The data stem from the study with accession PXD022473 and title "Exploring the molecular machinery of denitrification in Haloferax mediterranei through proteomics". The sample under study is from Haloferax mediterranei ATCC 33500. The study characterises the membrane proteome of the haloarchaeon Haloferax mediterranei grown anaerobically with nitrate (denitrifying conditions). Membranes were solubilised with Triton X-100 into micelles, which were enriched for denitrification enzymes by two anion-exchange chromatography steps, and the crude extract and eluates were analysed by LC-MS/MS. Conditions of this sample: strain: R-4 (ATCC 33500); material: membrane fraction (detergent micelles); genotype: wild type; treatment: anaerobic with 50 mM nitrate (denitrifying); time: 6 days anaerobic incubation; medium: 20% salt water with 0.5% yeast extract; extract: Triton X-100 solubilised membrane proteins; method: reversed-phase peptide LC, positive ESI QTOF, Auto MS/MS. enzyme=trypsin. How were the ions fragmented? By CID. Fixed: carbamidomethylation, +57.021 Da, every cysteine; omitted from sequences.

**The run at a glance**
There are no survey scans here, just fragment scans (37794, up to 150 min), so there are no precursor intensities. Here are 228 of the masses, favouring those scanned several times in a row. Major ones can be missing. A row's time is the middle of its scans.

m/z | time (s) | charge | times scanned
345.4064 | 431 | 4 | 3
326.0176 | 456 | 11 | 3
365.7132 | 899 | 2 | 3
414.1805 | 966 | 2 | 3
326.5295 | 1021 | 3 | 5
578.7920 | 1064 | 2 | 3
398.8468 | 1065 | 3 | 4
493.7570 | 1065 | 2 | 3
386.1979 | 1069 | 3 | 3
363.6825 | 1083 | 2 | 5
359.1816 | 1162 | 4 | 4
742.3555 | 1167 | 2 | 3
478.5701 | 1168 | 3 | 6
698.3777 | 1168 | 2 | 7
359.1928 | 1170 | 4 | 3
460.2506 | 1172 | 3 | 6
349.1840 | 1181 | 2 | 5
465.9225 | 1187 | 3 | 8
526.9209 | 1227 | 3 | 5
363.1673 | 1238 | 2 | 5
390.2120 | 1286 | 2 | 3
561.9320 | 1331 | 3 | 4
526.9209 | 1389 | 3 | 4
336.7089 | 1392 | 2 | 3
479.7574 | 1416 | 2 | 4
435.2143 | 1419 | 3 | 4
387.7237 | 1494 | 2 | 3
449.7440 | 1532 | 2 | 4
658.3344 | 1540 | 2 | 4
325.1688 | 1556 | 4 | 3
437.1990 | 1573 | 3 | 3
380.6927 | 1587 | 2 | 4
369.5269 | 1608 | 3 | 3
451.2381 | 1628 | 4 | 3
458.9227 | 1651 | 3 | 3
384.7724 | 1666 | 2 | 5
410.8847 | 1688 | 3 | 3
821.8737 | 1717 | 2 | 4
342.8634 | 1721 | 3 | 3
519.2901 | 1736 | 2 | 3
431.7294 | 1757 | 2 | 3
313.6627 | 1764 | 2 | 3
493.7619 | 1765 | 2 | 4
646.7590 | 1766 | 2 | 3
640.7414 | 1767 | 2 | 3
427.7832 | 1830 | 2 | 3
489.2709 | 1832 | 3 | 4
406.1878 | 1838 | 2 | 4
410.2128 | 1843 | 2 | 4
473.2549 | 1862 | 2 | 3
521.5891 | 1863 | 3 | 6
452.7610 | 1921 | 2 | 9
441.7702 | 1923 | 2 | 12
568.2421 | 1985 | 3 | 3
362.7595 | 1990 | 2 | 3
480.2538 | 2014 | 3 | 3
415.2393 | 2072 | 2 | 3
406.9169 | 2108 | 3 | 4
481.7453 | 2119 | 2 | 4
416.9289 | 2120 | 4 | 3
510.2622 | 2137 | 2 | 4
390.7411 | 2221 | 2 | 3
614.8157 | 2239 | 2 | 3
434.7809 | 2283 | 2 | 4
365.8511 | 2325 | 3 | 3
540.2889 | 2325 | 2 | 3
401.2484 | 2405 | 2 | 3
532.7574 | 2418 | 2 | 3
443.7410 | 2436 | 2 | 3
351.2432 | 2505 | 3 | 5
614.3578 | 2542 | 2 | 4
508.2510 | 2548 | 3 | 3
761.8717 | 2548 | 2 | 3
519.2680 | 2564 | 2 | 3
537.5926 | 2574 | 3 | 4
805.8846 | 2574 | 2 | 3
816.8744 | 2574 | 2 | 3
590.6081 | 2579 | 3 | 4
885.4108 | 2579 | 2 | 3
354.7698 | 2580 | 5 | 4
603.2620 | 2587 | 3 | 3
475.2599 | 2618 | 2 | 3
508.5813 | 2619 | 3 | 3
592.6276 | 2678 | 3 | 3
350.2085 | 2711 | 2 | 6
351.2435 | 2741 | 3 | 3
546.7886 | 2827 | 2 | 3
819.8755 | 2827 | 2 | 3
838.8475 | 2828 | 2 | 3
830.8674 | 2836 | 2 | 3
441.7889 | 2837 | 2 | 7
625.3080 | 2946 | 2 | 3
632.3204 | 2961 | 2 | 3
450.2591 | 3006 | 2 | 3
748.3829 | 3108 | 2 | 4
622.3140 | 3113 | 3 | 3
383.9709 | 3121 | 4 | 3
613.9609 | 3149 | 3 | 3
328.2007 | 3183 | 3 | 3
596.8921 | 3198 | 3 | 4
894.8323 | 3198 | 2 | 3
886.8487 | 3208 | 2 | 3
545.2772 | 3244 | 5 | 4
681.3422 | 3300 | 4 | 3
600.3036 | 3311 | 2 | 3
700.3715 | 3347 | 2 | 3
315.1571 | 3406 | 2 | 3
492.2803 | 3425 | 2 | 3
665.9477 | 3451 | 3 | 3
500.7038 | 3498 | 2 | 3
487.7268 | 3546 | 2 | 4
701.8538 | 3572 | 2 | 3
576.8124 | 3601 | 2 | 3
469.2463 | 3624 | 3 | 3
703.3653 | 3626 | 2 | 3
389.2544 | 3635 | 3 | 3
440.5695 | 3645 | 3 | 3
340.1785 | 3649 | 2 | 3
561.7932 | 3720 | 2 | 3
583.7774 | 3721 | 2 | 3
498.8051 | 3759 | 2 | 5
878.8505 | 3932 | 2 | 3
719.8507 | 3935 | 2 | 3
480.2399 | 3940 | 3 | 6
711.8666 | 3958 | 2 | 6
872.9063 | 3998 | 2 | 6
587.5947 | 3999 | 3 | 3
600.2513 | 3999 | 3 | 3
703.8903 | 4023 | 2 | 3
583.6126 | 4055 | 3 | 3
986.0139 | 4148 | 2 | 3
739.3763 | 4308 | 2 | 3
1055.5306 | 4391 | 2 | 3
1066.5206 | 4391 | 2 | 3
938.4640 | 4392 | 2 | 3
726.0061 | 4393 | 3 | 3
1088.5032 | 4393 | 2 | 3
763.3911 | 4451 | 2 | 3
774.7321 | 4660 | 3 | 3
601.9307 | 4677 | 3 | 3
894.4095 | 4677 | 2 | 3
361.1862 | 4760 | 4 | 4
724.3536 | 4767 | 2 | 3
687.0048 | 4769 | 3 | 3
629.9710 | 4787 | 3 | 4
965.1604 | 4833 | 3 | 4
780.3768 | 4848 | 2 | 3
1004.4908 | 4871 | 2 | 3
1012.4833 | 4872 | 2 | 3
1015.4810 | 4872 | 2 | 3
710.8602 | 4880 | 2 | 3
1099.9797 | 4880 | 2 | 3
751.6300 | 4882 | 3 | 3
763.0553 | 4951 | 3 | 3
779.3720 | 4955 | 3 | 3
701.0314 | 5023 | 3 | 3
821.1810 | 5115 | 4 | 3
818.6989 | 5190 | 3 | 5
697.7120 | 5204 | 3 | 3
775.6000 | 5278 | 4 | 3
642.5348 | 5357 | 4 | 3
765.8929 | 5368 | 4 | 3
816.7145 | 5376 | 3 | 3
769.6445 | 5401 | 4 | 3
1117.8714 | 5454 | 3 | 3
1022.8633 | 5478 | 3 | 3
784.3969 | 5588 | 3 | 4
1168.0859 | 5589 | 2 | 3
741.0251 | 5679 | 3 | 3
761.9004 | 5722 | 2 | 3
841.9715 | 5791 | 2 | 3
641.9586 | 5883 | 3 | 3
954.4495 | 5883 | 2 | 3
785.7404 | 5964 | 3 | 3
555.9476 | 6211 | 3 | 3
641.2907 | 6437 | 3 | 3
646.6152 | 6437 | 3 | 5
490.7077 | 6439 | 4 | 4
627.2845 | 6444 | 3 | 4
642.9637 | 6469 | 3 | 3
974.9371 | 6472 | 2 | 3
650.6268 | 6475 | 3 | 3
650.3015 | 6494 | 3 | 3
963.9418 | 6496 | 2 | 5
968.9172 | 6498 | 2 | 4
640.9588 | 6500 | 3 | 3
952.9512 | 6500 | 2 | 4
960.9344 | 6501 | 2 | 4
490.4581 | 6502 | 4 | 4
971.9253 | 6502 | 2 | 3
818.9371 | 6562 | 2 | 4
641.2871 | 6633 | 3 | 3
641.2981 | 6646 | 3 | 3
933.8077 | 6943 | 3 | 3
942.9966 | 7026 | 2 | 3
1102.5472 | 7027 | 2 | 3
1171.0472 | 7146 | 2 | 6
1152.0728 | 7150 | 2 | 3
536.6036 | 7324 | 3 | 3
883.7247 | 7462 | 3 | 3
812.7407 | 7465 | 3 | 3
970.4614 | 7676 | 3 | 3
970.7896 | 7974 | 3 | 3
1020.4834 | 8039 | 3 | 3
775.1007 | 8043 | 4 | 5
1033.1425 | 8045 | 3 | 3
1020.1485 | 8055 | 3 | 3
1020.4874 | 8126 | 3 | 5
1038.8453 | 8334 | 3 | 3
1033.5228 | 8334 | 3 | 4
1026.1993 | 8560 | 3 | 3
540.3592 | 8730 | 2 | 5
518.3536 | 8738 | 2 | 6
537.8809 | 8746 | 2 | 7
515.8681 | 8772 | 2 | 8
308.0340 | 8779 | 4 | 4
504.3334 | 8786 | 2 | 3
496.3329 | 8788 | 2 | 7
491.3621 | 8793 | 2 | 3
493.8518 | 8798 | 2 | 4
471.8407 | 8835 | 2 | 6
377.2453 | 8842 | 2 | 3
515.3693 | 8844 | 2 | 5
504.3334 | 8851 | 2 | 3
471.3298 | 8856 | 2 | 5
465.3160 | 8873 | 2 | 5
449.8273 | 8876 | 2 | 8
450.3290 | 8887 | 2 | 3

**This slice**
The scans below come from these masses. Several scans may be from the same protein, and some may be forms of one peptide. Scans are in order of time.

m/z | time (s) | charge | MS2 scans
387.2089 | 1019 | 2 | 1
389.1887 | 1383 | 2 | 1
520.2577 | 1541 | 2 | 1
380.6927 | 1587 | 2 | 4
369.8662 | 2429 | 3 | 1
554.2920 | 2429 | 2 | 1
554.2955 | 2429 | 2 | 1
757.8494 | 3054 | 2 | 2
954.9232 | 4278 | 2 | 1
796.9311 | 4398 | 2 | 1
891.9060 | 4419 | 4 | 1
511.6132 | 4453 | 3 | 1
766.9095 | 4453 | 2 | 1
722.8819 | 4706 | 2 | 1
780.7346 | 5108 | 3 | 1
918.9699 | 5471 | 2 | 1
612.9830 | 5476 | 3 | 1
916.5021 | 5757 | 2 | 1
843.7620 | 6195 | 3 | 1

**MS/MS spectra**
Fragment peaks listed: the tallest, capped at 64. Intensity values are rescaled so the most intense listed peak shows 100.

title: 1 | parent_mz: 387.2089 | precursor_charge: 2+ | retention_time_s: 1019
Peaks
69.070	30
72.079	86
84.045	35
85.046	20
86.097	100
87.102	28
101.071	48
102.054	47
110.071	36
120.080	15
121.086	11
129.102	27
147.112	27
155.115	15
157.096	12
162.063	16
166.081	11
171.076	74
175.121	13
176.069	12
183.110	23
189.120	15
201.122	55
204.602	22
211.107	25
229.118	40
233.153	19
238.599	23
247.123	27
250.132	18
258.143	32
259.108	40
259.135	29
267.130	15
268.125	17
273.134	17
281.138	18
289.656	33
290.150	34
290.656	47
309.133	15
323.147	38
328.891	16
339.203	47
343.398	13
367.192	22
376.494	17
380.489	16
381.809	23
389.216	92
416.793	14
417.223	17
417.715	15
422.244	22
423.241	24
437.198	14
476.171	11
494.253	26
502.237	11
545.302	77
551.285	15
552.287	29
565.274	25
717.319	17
Annotation: 175.121 is y1, 290.150 is y2, 389.216 is y3, 545.302 is y5, 229.118 is b2, 211.107 is b2-H2O, 268.125 is b3-H2O, 367.192 is b4-H2O, 102.054 is a1, 201.122 is a2, 258.143 is a3, 72.079 is imm. V, 84.045 is imm. E-H2O
Best hit: EVGVVDR [tentative, 40%]
From: Aconitate hydratase (acnA, I3R1X8), if the peptide is right

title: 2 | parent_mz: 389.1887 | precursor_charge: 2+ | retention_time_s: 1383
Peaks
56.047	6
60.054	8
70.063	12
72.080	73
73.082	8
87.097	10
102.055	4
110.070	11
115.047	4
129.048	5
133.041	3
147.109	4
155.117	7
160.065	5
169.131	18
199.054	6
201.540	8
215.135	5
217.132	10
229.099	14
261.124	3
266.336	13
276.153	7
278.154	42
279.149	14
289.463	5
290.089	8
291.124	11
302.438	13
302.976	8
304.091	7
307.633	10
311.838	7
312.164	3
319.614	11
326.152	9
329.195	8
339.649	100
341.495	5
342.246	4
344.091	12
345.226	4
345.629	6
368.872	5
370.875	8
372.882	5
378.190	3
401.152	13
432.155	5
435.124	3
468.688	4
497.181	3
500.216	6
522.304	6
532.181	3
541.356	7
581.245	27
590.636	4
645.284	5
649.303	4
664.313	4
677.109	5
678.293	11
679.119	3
Annotation: 278.154 is y2, 581.245 is y5, 291.124 is y5²⁺, 678.293 is y6, 339.649 is y6²⁺, 500.216 is b5, 261.124 is y2-NH3, 169.131 is a2, 229.099 is internal-PM, 70.063 is imm. P, 72.080 is imm. V, 73.082 is imm. V isotope
Best hit: VPMGDMK [tentative, 55%]
From: Aconitate hydratase (acnA, I3R1X8), if the peptide is right

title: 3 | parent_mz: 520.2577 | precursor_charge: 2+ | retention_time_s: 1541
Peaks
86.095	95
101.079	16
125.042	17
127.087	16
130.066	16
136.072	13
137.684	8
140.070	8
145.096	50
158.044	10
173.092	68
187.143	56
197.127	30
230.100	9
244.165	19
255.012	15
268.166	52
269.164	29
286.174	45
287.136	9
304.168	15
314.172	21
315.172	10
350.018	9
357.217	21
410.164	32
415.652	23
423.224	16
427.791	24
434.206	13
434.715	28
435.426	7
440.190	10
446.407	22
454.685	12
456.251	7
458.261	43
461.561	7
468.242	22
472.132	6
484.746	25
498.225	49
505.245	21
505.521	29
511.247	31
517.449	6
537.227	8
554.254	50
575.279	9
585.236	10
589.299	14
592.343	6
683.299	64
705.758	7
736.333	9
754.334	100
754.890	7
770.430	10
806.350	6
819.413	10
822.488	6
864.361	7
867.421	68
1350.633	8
Annotation: 554.254 is y4, 683.299 is y5, 754.334 is y6, 867.421 is y7, 434.206 is y7²⁺, 484.746 is y8²⁺, 173.092 is b2, 286.174 is b3, 357.217 is b4, 287.136 is y2-NH3, 537.227 is y4-NH3, 736.333 is y6-H2O, 268.166 is b3-H2O, 468.242 is b5-H2O, 145.096 is a2, 511.247 is precursor-H2O²⁺, 314.172 is internal-IAE, 86.095 is imm. L/I
Best hit: ATIAESYER [firm, 99%]
From: Aconitate hydratase (acnA, I3R1X8)

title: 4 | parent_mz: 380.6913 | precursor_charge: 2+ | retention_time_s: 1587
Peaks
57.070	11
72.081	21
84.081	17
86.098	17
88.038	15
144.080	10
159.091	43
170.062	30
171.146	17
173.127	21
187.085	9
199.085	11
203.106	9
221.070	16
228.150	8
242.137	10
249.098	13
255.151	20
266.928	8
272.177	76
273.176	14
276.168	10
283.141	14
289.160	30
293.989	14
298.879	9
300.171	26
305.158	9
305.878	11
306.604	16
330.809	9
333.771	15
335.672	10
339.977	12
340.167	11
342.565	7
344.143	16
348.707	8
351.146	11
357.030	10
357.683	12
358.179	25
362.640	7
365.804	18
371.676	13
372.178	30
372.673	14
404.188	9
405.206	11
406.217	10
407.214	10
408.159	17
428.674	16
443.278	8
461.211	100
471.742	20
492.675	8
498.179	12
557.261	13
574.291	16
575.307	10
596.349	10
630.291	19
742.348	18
Annotation: 289.160 is y3, 404.188 is y4, 461.211 is y5, 574.291 is y6, 300.171 is b2, 557.261 is y6-NH3, 272.177 is a2, 372.178 is precursor-NH3²⁺, 86.098 is imm. L/I, 88.038 is imm. D, 159.091 is imm. W
Best hit: WLGDGGR [firm, 98%]
From: Aconitate hydratase (acnA, I3R1X8)

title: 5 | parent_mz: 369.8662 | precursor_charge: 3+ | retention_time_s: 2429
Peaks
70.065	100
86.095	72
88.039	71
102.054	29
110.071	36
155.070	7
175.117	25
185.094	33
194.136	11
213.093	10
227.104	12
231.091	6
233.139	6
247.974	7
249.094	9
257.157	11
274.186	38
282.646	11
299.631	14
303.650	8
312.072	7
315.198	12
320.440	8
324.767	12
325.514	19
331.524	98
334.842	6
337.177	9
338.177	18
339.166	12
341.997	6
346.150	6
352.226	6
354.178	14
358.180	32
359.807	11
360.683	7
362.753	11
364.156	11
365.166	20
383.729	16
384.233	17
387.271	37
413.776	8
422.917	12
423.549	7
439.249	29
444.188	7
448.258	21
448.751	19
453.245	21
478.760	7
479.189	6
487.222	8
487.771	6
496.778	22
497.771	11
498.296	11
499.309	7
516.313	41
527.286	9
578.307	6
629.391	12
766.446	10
Annotation: 175.117 is y1, 274.186 is y2, 387.271 is y3, 194.136 is y3²⁺, 516.313 is y4, 629.391 is y5, 315.198 is y5²⁺, 766.446 is y6, 383.729 is y6²⁺, 448.258 is y7²⁺, 496.778 is y8²⁺, 479.189 is b4, 257.157 is y2-NH3, 498.296 is y4-H2O, 439.249 is y7-H2O²⁺, 487.771 is y8-H2O²⁺, 231.091 is b4-H2O²⁺, 88.039 is a1, 185.094 is a2, 346.150 is internal-PEH-H2O, 364.156 is internal-PEH, 70.065 is imm. P, 86.095 is imm. L/I, 102.054 is imm. E, 110.071 is imm. H
Best hit: DPEHIELVR [firm, 99%]
From: Aconitate hydratase (acnA, I3R1X8)

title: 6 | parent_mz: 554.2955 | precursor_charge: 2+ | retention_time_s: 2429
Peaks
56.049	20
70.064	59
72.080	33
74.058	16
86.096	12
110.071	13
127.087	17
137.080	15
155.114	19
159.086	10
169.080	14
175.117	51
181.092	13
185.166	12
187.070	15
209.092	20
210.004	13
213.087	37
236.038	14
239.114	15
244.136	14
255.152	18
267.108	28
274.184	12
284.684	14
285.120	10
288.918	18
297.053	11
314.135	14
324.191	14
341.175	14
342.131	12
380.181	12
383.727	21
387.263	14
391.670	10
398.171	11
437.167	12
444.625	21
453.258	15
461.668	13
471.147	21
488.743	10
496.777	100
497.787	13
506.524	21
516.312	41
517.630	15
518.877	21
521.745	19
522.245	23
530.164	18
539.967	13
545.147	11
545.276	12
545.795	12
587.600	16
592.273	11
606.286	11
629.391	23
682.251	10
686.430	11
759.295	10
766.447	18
The same neutral mass as scan 5, at another charge and at about the same time. Shared peaks include that scan's y1, y2, y3, y4, y5, y6, y6²⁺ and y8²⁺.
Annotation: 175.117 is y1, 274.184 is y2, 387.263 is y3, 516.312 is y4, 629.391 is y5, 766.447 is y6, 383.727 is y6²⁺, 496.777 is y8²⁺, 213.087 is b2, 342.131 is b3, 592.273 is b5, 314.135 is a3, 545.276 is precursor-H2O²⁺, 606.286 is internal-PEHIE, 70.064 is imm. P, 72.080 is imm. V, 86.096 is imm. L/I, 110.071 is imm. H
Best hit: DPEHIELVR [firm, 99%]
From: Aconitate hydratase (acnA, I3R1X8)

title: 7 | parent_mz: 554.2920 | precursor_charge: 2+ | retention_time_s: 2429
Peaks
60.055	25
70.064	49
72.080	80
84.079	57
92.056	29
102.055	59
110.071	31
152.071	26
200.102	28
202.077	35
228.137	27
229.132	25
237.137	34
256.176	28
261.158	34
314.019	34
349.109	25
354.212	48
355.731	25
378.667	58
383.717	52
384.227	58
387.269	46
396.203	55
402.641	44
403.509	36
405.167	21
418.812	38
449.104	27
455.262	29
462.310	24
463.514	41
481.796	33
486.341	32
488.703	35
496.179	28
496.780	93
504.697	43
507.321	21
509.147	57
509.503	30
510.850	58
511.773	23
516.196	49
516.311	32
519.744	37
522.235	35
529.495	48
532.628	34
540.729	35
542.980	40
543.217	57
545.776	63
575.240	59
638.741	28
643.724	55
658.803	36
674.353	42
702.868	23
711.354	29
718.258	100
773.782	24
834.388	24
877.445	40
Same precursor as scan 6 and at about the same time. Shared peaks include that scan's y3, y4 and y8²⁺.
Annotation: 387.269 is y3, 516.311 is y4, 496.780 is y8²⁺, 834.388 is b7, 256.176 is y2-H2O, 545.776 is precursor-NH3²⁺, 70.064 is imm. P, 72.080 is imm. V, 102.055 is imm. E, 110.071 is imm. H
Best hit: DPEHIELVR [good, 95%]
From: Aconitate hydratase (acnA, I3R1X8)

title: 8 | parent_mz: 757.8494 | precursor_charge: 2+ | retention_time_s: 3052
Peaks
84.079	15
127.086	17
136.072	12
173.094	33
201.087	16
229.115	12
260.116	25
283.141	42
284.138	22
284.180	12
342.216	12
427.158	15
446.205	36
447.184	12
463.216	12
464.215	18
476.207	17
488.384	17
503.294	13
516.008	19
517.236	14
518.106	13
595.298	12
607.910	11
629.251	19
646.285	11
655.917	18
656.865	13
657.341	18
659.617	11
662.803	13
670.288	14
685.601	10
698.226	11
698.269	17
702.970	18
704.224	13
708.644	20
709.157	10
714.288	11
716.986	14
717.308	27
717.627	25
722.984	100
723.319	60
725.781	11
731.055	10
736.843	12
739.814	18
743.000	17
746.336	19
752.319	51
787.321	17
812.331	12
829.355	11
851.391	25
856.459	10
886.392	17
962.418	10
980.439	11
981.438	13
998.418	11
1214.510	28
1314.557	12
Annotation: 476.207 is y4, 752.319 is y6, 851.391 is y7, 980.439 is y8, 1214.510 is y10, 464.215 is b3, 962.418 is y8-H2O, 283.141 is b2-H2O, 446.205 is b3-H2O, 447.184 is b3-NH3, 517.236 is b4-H2O, 646.285 is b5-H2O, 746.336 is b6-NH3, 463.216 is internal-YAEV, 981.438 is y8 isotope
Best hit: EK[Carbamyl]YAEVFEGDER [fair, 75%] or [Carbamyl]-EKYAEVFEGDER [speculative, 10%]
Localization is not certain.
From: Aconitate hydratase (acnA, I3R1X8)

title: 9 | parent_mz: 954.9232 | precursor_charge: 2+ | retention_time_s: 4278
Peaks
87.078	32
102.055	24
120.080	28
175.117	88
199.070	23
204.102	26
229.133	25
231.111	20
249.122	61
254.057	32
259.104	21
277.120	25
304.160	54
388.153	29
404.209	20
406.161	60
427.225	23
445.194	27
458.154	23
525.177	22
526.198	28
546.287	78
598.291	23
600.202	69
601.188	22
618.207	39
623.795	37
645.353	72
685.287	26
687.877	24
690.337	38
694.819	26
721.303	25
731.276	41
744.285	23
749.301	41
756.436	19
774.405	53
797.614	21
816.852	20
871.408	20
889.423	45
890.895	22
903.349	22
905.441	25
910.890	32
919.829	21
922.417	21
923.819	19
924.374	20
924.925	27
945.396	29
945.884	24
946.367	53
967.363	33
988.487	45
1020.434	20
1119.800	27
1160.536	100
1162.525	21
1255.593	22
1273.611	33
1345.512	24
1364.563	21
Annotation: 175.117 is y1, 304.160 is y2, 546.287 is y4, 645.353 is y5, 774.405 is y6, 889.423 is y7, 988.487 is y8, 1160.536 is y10, 1273.611 is y11, 694.819 is y12²⁺, 816.852 is y14²⁺, 277.120 is b2, 406.161 is b3, 749.301 is b6, 1020.434 is b9, 871.408 is y7-H2O, 1255.593 is y11-H2O, 259.104 is b2-H2O, 388.153 is b3-H2O, 618.207 is b5-H2O, 731.276 is b6-H2O, 903.349 is b8-H2O, 1345.512 is b12-H2O, 102.055 is a1, 249.122 is a2, 721.303 is a6, 120.080 is imm. F
Best hit: EFEDDLGDVDEVELER [firm, 99%]
From: Aconitate hydratase (acnA, I3R1X8)

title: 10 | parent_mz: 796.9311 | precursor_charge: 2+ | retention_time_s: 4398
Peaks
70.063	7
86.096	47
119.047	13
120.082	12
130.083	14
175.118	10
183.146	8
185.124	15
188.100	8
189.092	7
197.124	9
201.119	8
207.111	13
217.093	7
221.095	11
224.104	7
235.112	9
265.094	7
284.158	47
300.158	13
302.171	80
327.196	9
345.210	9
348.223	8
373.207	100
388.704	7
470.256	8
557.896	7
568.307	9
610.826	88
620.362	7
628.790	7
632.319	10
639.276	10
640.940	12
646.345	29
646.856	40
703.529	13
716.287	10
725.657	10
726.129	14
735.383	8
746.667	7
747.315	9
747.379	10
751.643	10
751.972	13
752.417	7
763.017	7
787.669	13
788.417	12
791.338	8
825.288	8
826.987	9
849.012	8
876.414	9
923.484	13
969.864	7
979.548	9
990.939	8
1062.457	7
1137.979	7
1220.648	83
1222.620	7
Annotation: 752.417 is y6, 979.548 is y8, 1220.648 is y11, 610.826 is y11²⁺, 646.345 is y12²⁺, 302.171 is b3, 373.207 is b4, 470.256 is b5, 735.383 is y6-NH3, 284.158 is b3-H2O, 923.484 is b10-NH3, 345.210 is a4, 788.417 is precursor-NH3²⁺, 568.307 is internal-PGSQVV, 70.063 is imm. P, 86.096 is imm. L/I
Best hit: TSLAPGSQVVTEYLK [good, 90%]
From: Aconitate hydratase (acnA, I3R1X8)

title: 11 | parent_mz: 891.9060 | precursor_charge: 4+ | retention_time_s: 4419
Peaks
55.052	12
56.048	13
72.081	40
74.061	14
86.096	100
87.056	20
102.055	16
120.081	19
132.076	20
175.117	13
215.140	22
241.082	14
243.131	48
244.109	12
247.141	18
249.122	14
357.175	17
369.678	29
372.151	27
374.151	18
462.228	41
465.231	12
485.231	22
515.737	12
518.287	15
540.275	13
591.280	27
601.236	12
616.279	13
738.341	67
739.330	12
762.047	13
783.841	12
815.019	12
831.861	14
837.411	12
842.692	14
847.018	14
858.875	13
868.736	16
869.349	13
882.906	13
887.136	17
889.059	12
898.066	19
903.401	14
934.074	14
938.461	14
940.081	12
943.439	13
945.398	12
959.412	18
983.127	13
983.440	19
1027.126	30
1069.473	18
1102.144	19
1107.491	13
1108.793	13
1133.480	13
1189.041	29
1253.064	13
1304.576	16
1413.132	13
Annotation: 175.117 is y1, 462.228 is y4, 591.280 is y5, 738.341 is y6, 369.678 is y6²⁺, 837.411 is y7, 938.461 is y8, 1253.064 is y22²⁺, 868.736 is y23³⁺, 983.127 is y26³⁺, 1069.473 is y28³⁺, 1107.491 is y29³⁺, 243.131 is b2, 357.175 is b3, 485.231 is b4, 616.279 is b5, 959.412 is b8, 1413.132 is b25²⁺, 1189.041 is b21-H2O²⁺, 1304.576 is b23-NH3²⁺, 215.140 is a2, 887.136 is precursor-NH3⁴⁺, 372.151 is internal-ENQ, 374.151 is internal-NQM, 72.081 is imm. V, 74.061 is imm. T, 86.096 is imm. L/I, 87.056 is imm. N, 102.055 is imm. E, 120.081 is imm. F
Best hit: IENQMLDDVEGGYTIHHPTDEETTVFEASER selected as M+2 [good, 90%]
From: Aconitate hydratase (acnA, I3R1X8)

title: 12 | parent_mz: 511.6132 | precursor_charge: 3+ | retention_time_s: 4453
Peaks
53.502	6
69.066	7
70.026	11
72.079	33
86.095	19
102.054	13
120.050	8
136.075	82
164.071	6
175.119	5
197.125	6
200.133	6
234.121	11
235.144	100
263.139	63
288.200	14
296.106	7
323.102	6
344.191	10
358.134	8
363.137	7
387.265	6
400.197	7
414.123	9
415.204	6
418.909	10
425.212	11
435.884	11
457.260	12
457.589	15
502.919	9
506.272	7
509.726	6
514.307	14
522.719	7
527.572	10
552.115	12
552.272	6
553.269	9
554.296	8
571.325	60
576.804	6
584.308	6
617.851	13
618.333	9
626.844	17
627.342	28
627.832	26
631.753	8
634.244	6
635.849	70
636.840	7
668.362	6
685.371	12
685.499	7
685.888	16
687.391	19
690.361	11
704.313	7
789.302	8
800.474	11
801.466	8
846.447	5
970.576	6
Annotation: 175.119 is y1, 288.200 is y2, 387.265 is y3, 687.391 is y5, 800.474 is y6, 970.576 is y8, 514.307 is y9²⁺, 571.325 is y10²⁺, 635.849 is y11²⁺, 685.371 is y12²⁺, 263.139 is b2, 846.447 is b8, 626.844 is y11-H2O²⁺, 627.342 is y11-NH3²⁺, 235.144 is a2, 358.134 is internal-ENGG, 400.197 is internal-HYV, 72.079 is imm. V, 86.095 is imm. L/I, 102.054 is imm. E, 136.075 is imm. Y
Best hit: YVENGGILHYVLR [firm, 99%]
From: Aconitate hydratase (acnA, I3R1X8)

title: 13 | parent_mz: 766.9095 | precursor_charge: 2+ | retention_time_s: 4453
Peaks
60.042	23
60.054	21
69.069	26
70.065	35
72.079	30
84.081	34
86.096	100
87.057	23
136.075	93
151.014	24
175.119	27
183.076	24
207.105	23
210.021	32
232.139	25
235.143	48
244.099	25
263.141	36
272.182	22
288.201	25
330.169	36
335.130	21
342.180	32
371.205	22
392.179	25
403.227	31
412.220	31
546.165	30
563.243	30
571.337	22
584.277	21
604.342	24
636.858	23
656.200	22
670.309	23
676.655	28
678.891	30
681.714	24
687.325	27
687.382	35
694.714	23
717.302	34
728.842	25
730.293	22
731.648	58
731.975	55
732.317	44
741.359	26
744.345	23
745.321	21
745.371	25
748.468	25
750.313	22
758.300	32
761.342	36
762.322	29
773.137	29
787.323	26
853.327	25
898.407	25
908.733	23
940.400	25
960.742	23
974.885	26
Same neutral mass as scan 12, in a different charge state and at about the same time. Recurring here: that scan's b2, y1, y2, y5 and y10²⁺.
Annotation: 175.119 is y1, 288.201 is y2, 687.382 is y5, 571.337 is y10²⁺, 263.141 is b2, 392.179 is b3, 563.243 is b5, 235.143 is a2, 72.079 is imm. V, 86.096 is imm. L/I, 136.075 is imm. Y
Best hit: YVENGGILHYVLR [good, 85%]
From: Aconitate hydratase (acnA, I3R1X8)

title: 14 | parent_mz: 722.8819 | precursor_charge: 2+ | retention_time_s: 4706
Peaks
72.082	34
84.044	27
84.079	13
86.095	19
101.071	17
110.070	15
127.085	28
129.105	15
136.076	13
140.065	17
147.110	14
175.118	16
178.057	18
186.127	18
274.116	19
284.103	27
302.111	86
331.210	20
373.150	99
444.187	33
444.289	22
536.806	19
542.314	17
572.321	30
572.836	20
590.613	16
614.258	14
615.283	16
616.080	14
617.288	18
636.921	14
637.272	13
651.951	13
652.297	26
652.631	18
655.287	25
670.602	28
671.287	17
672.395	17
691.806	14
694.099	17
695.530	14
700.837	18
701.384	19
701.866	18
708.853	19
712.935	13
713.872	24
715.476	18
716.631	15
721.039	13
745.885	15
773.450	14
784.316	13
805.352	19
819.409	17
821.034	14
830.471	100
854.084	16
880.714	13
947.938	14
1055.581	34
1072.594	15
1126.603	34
Annotation: 175.118 is y1, 331.210 is y3, 444.289 is y4, 672.395 is y6, 773.450 is y7, 830.471 is y8, 1072.594 is y10, 536.806 is y10²⁺, 572.321 is y11²⁺, 302.111 is b2, 373.150 is b3, 444.187 is b4, 615.283 is b5, 1055.581 is y10-NH3, 1126.603 is y11-NH3, 284.103 is b2-H2O, 655.287 is b6-NH3, 274.116 is a2, 713.872 is precursor-H2O²⁺, 72.082 is imm. V, 86.095 is imm. L/I
Best hit: DWAAK[Carbamyl]GTDLLGVR [good, 90%]
From: Aconitate hydratase (acnA, I3R1X8)

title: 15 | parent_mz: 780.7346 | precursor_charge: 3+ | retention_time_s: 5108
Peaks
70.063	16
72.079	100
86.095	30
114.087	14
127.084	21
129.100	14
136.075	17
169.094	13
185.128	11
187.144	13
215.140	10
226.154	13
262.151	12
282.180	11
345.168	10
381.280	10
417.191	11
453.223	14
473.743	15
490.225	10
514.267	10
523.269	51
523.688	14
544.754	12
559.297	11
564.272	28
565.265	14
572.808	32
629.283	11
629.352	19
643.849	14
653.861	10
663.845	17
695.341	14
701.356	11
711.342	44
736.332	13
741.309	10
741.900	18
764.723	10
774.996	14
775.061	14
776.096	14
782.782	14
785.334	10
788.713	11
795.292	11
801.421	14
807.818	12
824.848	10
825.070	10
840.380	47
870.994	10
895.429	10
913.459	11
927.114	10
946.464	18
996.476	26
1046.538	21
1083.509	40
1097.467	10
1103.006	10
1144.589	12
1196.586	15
Annotation: 262.151 is y2, 564.272 is y6, 711.342 is y7, 840.380 is y8, 996.476 is y10, 1083.509 is y11, 1196.586 is y12, 736.332 is b6, 417.191 is b7²⁺, 946.464 is b8, 473.743 is b8²⁺, 523.269 is b9²⁺, 1144.589 is b10, 572.808 is b10²⁺, 629.352 is b11²⁺, 490.225 is y5-NH3, 514.267 is b9-H2O²⁺, 663.845 is b12-H2O²⁺, 741.900 is b14-H2O²⁺, 775.061 is precursor-NH3³⁺, 70.063 is imm. P, 72.079 is imm. V, 86.095 is imm. L/I, 136.075 is imm. Y
Best hit: YREEGTPLVVLSGVEFGTGSSR [firm, 99%]
From: Aconitate hydratase (acnA, I3R1X8)

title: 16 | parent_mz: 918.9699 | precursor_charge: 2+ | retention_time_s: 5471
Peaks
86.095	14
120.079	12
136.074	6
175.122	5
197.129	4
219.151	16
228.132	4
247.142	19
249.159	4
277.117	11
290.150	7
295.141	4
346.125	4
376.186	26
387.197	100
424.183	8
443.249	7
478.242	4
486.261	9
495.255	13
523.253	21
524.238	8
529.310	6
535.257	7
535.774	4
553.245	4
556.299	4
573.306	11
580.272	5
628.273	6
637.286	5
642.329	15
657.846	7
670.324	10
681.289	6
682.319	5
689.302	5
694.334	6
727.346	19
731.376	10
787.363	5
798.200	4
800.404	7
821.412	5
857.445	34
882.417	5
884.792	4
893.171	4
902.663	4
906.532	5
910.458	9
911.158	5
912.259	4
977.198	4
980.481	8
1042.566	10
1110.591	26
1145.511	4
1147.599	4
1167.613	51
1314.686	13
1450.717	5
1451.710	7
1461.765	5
Annotation: 175.122 is y1, 290.150 is y2, 387.197 is y3, 486.261 is y4, 573.306 is y5, 857.445 is y8, 1110.591 is y11, 1167.613 is y12, 1314.686 is y13, 657.846 is y13²⁺, 1461.765 is y14, 731.376 is y14²⁺, 247.142 is b2, 376.186 is b3, 523.253 is b4, 670.324 is b5, 727.346 is b6, 980.481 is b9, 1450.717 is b14, 219.151 is a2, 642.329 is a5, 910.458 is precursor-NH3²⁺, 197.129 is internal-VP, 228.132 is internal-NL, 277.117 is internal-EF, 424.183 is internal-EFF, 86.095 is imm. L/I, 120.079 is imm. F, 1451.710 is b14 isotope
Best hit: FVEFFGPGVGNLSVPDR [firm, 99%]
From: Aconitate hydratase (acnA, I3R1X8)

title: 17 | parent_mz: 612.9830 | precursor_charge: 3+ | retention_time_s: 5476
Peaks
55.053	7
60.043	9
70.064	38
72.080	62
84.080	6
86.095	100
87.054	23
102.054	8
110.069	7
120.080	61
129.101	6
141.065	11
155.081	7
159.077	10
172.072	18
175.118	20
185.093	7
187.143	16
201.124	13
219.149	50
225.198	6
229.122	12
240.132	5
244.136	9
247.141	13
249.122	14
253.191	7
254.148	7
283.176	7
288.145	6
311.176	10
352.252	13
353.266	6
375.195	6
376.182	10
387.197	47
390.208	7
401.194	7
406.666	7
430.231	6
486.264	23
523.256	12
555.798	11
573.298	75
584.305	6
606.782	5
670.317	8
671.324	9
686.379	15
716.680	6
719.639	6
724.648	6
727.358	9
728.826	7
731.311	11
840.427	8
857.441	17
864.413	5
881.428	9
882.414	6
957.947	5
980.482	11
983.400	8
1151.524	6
The same neutral mass as scan 16, in a different charge state and at about the same time. The peaks in common include scan 16's b5, b6, b9, y1, y3, y4, y5 and y8.
Annotation: 175.118 is y1, 387.197 is y3, 486.264 is y4, 573.298 is y5, 686.379 is y6, 857.441 is y8, 555.798 is y11²⁺, 584.305 is y12²⁺, 247.141 is b2, 376.182 is b3, 523.256 is b4, 670.317 is b5, 727.358 is b6, 881.428 is b8, 980.482 is b9, 1151.524 is b11, 840.427 is y8-NH3, 219.149 is a2, 155.081 is internal-GP, 172.072 is internal-GN, 201.124 is internal-LS, 254.148 is internal-PGV, 60.043 is imm. S, 70.064 is imm. P, 72.080 is imm. V, 86.095 is imm. L/I, 87.054 is imm. N, 102.054 is imm. E, 120.080 is imm. F
Best hit: FVEFFGPGVGNLSVPDR [firm, 99%]
From: Aconitate hydratase (acnA, I3R1X8)

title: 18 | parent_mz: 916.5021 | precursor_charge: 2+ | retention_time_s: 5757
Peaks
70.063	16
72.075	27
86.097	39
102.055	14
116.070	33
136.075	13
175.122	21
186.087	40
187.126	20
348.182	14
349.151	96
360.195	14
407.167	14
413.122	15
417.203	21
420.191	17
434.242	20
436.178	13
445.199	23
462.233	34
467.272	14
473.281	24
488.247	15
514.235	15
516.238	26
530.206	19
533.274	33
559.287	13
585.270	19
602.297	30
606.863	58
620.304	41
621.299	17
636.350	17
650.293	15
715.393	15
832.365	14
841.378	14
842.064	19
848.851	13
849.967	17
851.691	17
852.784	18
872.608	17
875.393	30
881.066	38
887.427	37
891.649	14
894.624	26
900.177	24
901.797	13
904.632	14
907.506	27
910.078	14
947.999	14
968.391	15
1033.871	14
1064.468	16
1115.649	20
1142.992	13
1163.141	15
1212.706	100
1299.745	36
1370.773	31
Annotation: 175.122 is y1, 473.281 is y5, 636.350 is y6, 1115.649 is y11, 1212.706 is y12, 606.863 is y12²⁺, 1299.745 is y13, 1370.773 is y14, 186.087 is b2, 349.151 is b3, 462.233 is b4, 533.274 is b5, 620.304 is b6, 516.238 is b5-NH3, 602.297 is b6-H2O, 434.242 is a4, 907.506 is precursor-H2O²⁺, 70.063 is imm. P, 86.097 is imm. L/I, 136.075 is imm. Y
Best hit: ANYLASPPLVVAYGLAGR [firm, 99%]
From: Aconitate hydratase (acnA, I3R1X8)

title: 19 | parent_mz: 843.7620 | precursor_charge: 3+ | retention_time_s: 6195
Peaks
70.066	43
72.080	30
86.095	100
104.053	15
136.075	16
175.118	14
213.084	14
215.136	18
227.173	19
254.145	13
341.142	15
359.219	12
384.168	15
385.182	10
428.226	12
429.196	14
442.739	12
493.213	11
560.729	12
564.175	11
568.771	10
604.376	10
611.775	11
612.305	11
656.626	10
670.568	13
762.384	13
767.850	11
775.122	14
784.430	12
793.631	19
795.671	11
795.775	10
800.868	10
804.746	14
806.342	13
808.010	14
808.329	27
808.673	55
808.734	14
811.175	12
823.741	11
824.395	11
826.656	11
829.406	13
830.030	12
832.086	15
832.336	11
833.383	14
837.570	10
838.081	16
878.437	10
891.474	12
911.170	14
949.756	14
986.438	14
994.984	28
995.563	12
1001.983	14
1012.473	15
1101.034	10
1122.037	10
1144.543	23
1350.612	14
Annotation: 175.118 is y1, 995.563 is y8, 429.196 is b4, 806.342 is b7, 215.136 is a2, 838.081 is precursor-NH3³⁺, 70.066 is imm. P, 72.080 is imm. V, 86.095 is imm. L/I
Best hit: LEGELPEGATATDLVLHVTEQLR plus a potassium ion in place of a proton (+37.956 Da), site not determined [speculative, 35%]
From: Aconitate hydratase (acnA, I3R1X8), if the peptide is right

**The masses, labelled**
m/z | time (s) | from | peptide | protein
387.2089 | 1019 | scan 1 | EVGVVDR (only a guess) | acnA, if the peptide is right
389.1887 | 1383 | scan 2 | VPMGDMK (uncertain) | acnA, if the peptide is right
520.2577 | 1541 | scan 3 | ATIAESYER | acnA
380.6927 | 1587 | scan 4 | WLGDGGR | acnA
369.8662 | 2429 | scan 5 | DPEHIELVR | acnA
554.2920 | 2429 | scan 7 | DPEHIELVR | acnA
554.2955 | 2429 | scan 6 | DPEHIELVR | acnA
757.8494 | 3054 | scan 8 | EK[Carbamyl]YAEVFEGDER (site uncertain) | acnA
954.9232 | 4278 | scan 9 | EFEDDLGDVDEVELER | acnA
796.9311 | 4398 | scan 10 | TSLAPGSQVVTEYLK | acnA
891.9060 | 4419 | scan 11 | IENQMLDDVEGGYTIHHPTDEETTVFEASER selected as M+2 | acnA
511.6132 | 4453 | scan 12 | YVENGGILHYVLR | acnA
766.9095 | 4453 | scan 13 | YVENGGILHYVLR | acnA
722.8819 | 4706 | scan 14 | DWAAK[Carbamyl]GTDLLGVR | acnA
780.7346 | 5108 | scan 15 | YREEGTPLVVLSGVEFGTGSSR | acnA
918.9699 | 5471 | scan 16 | FVEFFGPGVGNLSVPDR | acnA
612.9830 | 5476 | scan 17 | FVEFFGPGVGNLSVPDR | acnA
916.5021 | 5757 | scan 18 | ANYLASPPLVVAYGLAGR | acnA
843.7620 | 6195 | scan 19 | LEGELPEGATATDLVLHVTEQLR with a potassium ion in place of a proton (+37.956 Da); the site is not settled (only a guess) | acnA, if the peptide is right

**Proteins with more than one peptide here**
- Scans 3, 4, 5, 6, 7, 8, 9, 10, 11, 12, 13, 14, 15, 16, 17 and 18: 12 peptides of Aconitate hydratase (acnA, I3R1X8). These scans cover residues 284-300, 333-341, 398-420, 498-512, 577-594, 640-651, 758-832 and 908-920 of its 926 residues. Scans 1, 2 and 19 may belong here too.